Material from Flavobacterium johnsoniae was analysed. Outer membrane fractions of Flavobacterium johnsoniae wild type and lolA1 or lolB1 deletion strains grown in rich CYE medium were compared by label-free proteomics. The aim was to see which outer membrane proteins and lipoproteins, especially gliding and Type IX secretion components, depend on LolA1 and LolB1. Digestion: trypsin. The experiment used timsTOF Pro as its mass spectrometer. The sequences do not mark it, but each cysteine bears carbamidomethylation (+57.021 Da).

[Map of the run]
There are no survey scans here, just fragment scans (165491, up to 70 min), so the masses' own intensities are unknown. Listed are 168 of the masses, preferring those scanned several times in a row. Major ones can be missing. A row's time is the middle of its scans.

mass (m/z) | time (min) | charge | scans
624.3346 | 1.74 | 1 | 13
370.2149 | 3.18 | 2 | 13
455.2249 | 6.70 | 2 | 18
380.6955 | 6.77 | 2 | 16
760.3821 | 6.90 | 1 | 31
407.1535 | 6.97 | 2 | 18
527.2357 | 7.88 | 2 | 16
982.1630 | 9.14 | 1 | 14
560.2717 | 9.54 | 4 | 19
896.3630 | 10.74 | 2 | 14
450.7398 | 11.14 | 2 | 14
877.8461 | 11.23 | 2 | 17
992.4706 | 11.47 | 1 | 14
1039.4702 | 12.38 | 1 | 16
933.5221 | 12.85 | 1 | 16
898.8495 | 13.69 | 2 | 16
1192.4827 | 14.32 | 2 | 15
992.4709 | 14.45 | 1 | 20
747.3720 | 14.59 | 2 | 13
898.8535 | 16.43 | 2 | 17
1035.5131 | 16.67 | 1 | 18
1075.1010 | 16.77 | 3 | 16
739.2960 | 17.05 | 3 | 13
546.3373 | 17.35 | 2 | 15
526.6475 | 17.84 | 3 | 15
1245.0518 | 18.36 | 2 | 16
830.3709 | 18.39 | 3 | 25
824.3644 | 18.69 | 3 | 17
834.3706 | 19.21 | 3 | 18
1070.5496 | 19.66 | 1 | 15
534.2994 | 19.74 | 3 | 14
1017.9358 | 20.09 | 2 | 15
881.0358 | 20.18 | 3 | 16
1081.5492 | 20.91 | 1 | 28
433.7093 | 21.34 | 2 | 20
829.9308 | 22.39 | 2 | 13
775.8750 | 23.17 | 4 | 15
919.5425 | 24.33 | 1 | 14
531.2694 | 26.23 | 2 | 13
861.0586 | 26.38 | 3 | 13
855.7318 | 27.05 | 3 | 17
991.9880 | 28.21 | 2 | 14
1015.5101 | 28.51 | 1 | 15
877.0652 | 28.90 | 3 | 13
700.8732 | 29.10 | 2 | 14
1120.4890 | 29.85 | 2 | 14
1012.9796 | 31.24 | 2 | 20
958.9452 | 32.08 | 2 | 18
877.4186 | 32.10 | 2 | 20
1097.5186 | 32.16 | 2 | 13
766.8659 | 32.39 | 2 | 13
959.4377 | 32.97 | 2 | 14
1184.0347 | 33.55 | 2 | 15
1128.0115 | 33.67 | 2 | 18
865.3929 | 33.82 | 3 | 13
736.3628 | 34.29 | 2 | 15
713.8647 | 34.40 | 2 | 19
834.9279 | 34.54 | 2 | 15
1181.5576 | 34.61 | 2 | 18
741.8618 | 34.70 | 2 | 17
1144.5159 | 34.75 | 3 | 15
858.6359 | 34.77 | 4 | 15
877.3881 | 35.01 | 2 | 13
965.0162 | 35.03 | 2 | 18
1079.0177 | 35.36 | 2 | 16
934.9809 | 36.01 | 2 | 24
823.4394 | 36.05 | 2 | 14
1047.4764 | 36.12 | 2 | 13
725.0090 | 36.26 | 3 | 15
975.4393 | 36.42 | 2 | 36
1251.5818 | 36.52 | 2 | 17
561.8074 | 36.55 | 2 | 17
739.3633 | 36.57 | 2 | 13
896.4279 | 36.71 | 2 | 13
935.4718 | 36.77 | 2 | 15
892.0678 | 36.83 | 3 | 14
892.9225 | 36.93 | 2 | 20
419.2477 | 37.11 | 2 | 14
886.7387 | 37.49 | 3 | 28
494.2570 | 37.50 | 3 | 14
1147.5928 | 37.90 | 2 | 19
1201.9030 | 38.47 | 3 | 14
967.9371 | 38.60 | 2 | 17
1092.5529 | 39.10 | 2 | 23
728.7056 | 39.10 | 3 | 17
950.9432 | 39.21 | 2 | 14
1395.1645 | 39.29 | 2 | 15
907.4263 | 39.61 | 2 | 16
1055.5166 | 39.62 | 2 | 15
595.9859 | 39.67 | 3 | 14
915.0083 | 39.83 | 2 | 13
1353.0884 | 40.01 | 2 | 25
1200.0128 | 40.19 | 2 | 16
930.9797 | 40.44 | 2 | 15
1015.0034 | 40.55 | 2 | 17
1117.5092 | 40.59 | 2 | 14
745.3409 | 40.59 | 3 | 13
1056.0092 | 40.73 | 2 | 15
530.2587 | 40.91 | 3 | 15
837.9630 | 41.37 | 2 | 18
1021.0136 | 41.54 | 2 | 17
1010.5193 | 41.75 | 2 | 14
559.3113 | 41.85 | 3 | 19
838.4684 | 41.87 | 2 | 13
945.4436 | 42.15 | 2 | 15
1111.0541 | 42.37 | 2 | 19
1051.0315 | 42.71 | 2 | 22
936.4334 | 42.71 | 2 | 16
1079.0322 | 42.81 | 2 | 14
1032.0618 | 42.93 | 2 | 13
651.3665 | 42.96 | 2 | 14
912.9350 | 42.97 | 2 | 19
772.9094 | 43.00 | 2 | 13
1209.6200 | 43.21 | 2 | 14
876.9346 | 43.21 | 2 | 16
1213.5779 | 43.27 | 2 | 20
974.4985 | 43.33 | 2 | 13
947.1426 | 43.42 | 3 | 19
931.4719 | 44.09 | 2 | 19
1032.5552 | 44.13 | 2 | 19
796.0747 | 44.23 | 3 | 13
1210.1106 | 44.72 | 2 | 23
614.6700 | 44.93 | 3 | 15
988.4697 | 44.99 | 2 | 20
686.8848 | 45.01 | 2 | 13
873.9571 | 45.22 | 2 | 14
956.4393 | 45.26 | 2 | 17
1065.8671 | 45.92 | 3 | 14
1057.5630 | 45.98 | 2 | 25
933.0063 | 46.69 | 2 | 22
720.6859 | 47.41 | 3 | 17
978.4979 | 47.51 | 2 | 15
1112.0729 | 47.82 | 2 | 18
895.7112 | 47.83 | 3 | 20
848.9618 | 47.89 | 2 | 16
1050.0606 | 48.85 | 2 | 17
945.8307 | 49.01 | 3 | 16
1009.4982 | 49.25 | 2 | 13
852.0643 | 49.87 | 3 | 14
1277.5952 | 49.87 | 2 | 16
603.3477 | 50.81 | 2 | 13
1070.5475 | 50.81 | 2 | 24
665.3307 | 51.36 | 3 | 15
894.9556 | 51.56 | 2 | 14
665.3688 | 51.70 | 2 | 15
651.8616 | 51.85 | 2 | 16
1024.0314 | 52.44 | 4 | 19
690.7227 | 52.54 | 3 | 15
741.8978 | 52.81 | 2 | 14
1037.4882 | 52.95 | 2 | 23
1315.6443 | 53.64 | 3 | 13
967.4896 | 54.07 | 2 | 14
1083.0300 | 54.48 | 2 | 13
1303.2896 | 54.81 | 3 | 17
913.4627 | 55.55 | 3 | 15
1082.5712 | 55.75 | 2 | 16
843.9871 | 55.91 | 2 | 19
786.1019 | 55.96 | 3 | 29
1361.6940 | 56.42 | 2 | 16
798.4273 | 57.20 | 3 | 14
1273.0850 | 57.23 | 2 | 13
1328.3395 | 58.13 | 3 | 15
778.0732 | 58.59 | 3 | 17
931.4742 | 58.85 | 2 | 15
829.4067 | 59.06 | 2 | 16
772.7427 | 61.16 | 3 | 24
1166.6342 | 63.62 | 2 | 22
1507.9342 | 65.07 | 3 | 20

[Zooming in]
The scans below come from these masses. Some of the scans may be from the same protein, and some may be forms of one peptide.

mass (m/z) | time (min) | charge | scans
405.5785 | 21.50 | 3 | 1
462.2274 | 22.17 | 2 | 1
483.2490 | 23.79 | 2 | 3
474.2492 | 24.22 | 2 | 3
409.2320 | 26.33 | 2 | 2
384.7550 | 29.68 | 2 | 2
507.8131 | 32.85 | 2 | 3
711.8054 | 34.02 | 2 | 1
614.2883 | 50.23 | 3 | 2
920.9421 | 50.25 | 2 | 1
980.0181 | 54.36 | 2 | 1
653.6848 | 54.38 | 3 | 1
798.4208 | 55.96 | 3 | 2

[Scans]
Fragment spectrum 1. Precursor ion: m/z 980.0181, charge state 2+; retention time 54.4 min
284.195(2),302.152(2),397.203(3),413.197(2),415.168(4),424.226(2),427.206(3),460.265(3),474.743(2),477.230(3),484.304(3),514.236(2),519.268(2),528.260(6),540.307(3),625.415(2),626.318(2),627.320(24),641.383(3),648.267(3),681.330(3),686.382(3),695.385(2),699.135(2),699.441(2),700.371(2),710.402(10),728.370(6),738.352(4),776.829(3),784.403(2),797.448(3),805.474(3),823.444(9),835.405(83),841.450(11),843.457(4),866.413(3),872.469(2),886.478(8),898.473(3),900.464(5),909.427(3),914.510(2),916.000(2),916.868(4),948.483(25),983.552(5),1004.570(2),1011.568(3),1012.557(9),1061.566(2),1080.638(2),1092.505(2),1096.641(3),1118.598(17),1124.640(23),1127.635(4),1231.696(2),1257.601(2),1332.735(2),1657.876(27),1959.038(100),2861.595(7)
Top candidate: MGLPEVTLGLIPGYGGTQR - 0.99
Marked peaks:
ion	m/z
int LGL	284.20
b3	302.15
y9(2+)	474.74
int PEVTL	540.31
b6	627.32
y6	681.33
a7	700.37
b7	728.37
y7	738.35
b8-H2O	823.44
y8	835.41
b8	841.45
b9	898.47
y18(2+)	914.51
y9	948.48
b10	1011.57
y10	1061.57
a11	1096.64
y11	1118.60
b11	1124.64
y12	1231.70
y13	1332.74
y16	1657.88
precursor	1959.04

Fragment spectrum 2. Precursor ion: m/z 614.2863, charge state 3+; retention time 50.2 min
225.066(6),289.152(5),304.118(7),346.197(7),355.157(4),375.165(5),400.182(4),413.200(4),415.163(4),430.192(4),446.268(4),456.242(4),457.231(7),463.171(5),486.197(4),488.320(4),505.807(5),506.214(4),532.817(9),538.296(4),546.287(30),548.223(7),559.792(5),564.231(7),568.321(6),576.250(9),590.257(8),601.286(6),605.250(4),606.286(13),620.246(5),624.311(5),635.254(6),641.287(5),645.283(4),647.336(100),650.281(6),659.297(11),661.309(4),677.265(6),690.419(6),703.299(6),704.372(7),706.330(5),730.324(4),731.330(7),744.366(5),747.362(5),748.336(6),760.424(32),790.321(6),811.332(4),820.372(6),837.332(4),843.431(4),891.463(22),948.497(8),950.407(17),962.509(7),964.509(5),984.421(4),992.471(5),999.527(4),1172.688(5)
Top candidate: AMEMIMTAAMITAEQAK - 0.90
Marked peaks:
ion	m/z
int AEQA	400.18
int TAEQ	430.19
b4	463.17
y5	546.29
b5	576.25
y12-H2O(2+)	624.31
y6	647.34
y7	760.42
b7-H2O	790.32
y8	891.46
b9	950.41
y9	962.51

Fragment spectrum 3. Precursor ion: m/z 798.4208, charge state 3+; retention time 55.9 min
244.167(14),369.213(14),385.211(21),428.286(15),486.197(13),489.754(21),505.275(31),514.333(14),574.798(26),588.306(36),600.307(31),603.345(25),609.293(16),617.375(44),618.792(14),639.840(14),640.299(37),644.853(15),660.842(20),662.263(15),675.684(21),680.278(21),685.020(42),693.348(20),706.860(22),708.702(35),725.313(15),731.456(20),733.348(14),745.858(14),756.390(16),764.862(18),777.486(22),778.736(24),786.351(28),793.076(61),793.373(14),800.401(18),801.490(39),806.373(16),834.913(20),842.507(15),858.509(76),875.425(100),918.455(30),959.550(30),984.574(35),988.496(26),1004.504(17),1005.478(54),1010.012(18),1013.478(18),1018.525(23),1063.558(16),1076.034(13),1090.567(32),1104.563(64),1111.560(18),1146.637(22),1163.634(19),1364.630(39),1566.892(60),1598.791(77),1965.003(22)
Top candidate: none found

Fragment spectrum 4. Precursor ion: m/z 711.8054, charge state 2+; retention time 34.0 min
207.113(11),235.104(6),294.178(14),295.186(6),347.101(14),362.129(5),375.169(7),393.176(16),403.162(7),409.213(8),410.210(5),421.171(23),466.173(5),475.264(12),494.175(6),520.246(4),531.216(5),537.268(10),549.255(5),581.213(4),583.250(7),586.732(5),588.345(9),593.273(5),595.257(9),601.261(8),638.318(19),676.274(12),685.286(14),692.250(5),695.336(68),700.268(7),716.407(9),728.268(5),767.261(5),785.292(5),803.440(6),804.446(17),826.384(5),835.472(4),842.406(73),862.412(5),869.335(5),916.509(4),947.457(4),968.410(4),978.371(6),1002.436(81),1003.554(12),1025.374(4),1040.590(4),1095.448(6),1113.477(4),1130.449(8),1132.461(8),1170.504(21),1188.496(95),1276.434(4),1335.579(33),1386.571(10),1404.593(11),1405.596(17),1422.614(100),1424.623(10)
Top candidate: SFGECFGTQDFK - 0.99
Marked peaks:
ion	m/z
a2	207.11
b2	235.10
y2	294.18
int GEC	347.10
a4	393.18
b4-H2O	403.16
y3	409.21
b4	421.17
int CFGT	466.17
y4-NH3	520.25
y4	537.27
b5	581.21
y5	638.32
y6	695.34
b6	728.27
b7	785.29
y7	842.41
y8	1002.44
y9-H2O	1113.48
y10-H2O	1170.50
y10	1188.50
y11	1335.58

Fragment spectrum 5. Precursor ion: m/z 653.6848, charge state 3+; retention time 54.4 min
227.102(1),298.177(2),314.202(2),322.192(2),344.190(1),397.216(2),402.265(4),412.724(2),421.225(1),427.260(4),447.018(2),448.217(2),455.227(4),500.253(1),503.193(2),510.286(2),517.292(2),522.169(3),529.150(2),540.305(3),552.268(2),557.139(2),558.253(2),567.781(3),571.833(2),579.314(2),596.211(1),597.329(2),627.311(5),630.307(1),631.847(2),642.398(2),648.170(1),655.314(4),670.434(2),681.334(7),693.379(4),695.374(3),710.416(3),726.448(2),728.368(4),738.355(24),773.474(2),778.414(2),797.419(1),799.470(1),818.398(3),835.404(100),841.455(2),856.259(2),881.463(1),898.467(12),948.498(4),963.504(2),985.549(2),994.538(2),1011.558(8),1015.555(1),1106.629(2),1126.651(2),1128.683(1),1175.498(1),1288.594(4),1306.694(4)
The same neutral mass as scan 1, at another charge and at about the same time. Recurring here: scan 1's b7, b8, b9, b10, y6, y7, y8 and y9.
Top candidate: MGLPEVTLGLIPGYGGTQR - 0.90
Marked peaks:
ion	m/z
int PE	227.10
y5-H2O	500.25
int PEVTL	540.31
int PEVTLG	597.33
b6	627.31
y6	681.33
b7	728.37
y7	738.36
y8	835.40
b8	841.46
b9	898.47
y9	948.50
b10	1011.56
b11-H2O	1106.63

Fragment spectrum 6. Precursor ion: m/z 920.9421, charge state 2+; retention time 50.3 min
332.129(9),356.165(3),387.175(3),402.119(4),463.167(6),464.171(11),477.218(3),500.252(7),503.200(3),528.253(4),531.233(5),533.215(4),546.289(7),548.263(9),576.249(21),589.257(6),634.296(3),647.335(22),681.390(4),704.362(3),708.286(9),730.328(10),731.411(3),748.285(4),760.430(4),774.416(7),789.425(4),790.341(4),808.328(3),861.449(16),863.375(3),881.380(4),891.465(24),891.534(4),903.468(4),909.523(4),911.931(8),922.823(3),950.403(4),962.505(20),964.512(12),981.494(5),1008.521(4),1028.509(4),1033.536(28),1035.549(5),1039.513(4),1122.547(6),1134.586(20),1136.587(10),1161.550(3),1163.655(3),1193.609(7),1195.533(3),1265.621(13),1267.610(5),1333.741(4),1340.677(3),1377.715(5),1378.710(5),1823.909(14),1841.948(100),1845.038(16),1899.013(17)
Same neutral mass as scan 2, in a different charge state and at about the same time. Recurring here: scan 2's b4, b5, b9, y5, y6, y7, y8 and y9.
Top candidate: AMEMIMTAAMITAEQAK - 0.99
Marked peaks:
ion	m/z
b3	332.13
b4	463.17
int MIMT	477.22
y5	546.29
b5	576.25
y6	647.34
y7	760.43
b7-H2O	790.34
b7	808.33
y8	891.47
precursor-H2O(2+)	911.93
b9	950.40
y9	962.51
y10	1033.54
y11	1134.59
y12	1265.62
y13	1378.71

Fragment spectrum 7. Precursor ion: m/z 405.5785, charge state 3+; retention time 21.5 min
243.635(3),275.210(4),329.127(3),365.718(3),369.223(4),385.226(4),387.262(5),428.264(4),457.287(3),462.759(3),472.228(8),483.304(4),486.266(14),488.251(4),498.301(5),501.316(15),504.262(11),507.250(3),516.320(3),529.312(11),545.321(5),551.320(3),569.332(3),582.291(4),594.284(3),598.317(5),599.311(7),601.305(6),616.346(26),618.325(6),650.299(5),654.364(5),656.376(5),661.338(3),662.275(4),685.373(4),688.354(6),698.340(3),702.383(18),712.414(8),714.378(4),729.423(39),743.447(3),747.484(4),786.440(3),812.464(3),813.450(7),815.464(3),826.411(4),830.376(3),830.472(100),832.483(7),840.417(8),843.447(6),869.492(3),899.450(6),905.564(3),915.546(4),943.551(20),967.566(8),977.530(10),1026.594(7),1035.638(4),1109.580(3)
Top candidate: VATITIDRPTK - 0.99
Marked peaks:
ion	m/z
y4-H2O	483.30
int TIDR	486.27
y4	501.32
y5-NH3	599.31
y5	616.35
y6	729.42
y7-H2O	812.46
y7-NH3	813.45
y7	830.47
y8	943.55
b9	967.57
y9-H2O	1026.59

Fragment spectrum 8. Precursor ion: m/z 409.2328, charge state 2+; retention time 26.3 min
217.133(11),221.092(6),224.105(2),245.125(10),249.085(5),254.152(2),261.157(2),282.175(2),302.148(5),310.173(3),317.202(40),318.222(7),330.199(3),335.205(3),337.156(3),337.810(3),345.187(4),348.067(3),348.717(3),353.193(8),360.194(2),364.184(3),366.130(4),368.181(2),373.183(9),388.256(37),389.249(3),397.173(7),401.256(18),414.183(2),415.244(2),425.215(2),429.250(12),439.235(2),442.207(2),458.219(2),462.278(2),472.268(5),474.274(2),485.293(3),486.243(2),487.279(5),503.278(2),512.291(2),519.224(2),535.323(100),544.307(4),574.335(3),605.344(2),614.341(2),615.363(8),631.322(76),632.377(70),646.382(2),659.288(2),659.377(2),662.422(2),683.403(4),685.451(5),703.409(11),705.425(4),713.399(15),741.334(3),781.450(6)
Top candidate: NAPFAIGK - 0.99
Marked peaks:
ion	m/z
y4	388.26
int PFAI	429.25
y5	535.32
y6	632.38
y7	703.41

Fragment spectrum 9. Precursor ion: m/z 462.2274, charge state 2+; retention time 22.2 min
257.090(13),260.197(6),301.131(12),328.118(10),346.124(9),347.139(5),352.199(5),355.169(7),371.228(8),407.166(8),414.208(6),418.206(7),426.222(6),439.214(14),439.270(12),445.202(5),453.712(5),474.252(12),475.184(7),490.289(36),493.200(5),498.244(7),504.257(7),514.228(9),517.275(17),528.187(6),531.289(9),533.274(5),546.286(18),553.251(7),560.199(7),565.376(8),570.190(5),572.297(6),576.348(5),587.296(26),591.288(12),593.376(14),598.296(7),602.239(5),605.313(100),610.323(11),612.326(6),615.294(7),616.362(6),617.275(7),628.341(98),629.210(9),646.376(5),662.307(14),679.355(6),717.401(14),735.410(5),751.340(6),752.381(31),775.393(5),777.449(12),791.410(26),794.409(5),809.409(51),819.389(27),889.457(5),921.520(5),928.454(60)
Top candidate: NGFDTEIK - 0.99
Marked peaks:
ion	m/z
y2	260.20
b3-H2O	301.13
int DTE	346.12
y3-H2O	371.23
precursor-NH3(2+)	453.71
y4	490.29
y5-H2O	587.30
y5	605.31
y6	752.38
y7	809.41
Probably mixed in: KITIHYPEQVR [z=3] - y4 531.29, b5 593.38, y5 628.34, y6 791.41

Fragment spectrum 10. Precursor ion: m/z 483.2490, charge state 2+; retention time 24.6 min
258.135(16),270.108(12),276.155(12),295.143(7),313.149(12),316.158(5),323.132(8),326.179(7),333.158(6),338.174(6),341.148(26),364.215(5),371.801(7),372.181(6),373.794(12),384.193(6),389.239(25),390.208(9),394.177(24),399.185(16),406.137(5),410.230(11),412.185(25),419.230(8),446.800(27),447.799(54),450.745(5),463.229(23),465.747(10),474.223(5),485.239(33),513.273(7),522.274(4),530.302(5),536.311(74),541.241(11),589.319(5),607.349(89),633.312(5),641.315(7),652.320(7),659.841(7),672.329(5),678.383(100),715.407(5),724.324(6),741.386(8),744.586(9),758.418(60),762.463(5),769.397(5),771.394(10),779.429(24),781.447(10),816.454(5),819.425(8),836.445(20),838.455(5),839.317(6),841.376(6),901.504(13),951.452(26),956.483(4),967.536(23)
Top candidate: EGTAAFLEK - 0.99
Marked peaks:
ion	m/z
b3-H2O	270.11
y2	276.16
b4-H2O	341.15
y3	389.24
b5-H2O	412.19
y4	536.31
y5	607.35
b7-H2O	672.33
y6	678.38
y7	779.43
y8-NH3	819.43
y8	836.45

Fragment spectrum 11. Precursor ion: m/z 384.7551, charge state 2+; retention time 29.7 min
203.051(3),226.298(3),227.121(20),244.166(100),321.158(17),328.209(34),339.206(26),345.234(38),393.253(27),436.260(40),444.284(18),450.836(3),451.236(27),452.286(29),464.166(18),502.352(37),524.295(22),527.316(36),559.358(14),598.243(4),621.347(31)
Top candidate: LPQLIGK - 0.50
Marked peaks:
ion	m/z
y6(2+)	328.21
b3	339.21
b4	452.29

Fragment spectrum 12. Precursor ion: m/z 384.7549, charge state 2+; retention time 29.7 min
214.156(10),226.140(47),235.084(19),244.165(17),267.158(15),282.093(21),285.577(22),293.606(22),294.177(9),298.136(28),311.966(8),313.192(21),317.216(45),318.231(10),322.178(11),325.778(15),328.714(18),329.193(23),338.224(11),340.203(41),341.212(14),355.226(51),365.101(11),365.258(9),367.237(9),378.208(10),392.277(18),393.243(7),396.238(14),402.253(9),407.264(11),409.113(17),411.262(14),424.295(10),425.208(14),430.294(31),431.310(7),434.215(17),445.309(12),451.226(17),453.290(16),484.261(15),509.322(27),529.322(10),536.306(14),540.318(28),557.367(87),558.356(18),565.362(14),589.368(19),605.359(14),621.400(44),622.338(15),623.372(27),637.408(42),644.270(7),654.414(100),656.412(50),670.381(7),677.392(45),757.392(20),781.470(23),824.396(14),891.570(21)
Top candidate: LPQLIGK - 0.55
Marked peaks:
ion	m/z
y3	317.22
b3-NH3	322.18
y4	430.29
y5	558.36
b5	565.36
b6-NH3	605.36

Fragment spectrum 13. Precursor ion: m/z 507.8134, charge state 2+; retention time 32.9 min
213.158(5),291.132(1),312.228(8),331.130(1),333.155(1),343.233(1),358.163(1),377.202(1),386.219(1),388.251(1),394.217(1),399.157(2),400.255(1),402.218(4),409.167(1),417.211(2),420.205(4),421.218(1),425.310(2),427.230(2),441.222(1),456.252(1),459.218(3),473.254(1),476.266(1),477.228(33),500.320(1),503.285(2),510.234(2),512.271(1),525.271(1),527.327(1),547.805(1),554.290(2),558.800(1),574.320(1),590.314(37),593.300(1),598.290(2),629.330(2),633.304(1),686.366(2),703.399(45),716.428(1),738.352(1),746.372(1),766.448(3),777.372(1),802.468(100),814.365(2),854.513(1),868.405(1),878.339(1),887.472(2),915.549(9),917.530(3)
Top candidate: VIVLIGSGEK - 0.99
Marked peaks:
ion	m/z
b2	213.16
b3	312.23
y4	420.21
b4	425.31
y5-H2O	459.22
y5	477.23
y6	590.31
y7-NH3	686.37
y7	703.40
y8	802.47
y9	915.55

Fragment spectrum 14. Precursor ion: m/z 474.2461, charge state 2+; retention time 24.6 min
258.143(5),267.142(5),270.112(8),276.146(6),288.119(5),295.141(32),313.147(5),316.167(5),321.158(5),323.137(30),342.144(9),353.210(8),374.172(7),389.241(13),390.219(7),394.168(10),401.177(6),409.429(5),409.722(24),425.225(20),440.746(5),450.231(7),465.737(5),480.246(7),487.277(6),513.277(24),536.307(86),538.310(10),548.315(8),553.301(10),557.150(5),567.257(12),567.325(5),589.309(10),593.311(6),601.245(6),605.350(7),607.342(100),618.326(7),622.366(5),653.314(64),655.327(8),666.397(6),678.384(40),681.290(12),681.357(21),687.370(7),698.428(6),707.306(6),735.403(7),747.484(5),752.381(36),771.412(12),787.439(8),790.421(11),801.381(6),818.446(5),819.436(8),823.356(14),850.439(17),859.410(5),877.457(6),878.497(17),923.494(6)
Top candidate: EGT[-18.0106]AAFLEK - 0.50 or E[-18.0106]GTAAFLEK - 0.35
These differ only in where the modification sits.
Marked peaks (top candidate):
ion	m/z
y2-H2O	258.14
b3	270.11
b4-H2O	323.14
y3	389.24
b5-H2O	394.17
y8(2+)	409.72
precursor-NH3(2+)	465.74
y4	536.31
y5	607.34
y6	678.38
b8	801.38
y8	818.45

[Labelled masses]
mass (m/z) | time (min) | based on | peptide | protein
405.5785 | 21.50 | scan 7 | VATITIDRPTK | Enoyl-CoA hydratase/isomerase (A5FLF7)
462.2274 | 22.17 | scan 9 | NGFDTEIK | Enoyl-CoA hydratase/isomerase (A5FLF7)
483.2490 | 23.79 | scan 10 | EGTAAFLEK | Enoyl-CoA hydratase/isomerase (A5FLF7)
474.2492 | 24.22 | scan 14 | EGT[-18.0106]AAFLEK (site uncertain) | Enoyl-CoA hydratase/isomerase (A5FLF7)
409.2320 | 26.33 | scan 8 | NAPFAIGK | Enoyl-CoA hydratase/isomerase (A5FLF7)
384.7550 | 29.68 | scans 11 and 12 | LPQLIGK (uncertain) | Enoyl-CoA hydratase/isomerase (A5FLF7), if the peptide is right
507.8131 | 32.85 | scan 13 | VIVLIGSGEK | Enoyl-CoA hydratase/isomerase (A5FLF7)
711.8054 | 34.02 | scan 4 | SFGECFGTQDFK | Enoyl-CoA hydratase/isomerase (A5FLF7)
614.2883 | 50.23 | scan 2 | AMEMIMTAAMITAEQAK | Enoyl-CoA hydratase/isomerase (A5FLF7)
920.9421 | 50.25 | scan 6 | AMEMIMTAAMITAEQAK | Enoyl-CoA hydratase/isomerase (A5FLF7)
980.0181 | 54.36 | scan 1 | MGLPEVTLGLIPGYGGTQR | Enoyl-CoA hydratase/isomerase (A5FLF7)
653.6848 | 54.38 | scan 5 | MGLPEVTLGLIPGYGGTQR | Enoyl-CoA hydratase/isomerase (A5FLF7)
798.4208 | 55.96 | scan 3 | not assigned | -

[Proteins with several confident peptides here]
- Scans 1, 2, 4, 5, 6, 7, 8, 9, 10, 13 and 14: 8 peptides of Enoyl-CoA hydratase/isomerase (Fjoh_0936, A5FLF7). These scans cover residues 14-24, 51-60, 131-149, 159-175, 203-210 and 224-252 of its 260 residues. Scans 11 and 12 may belong here too.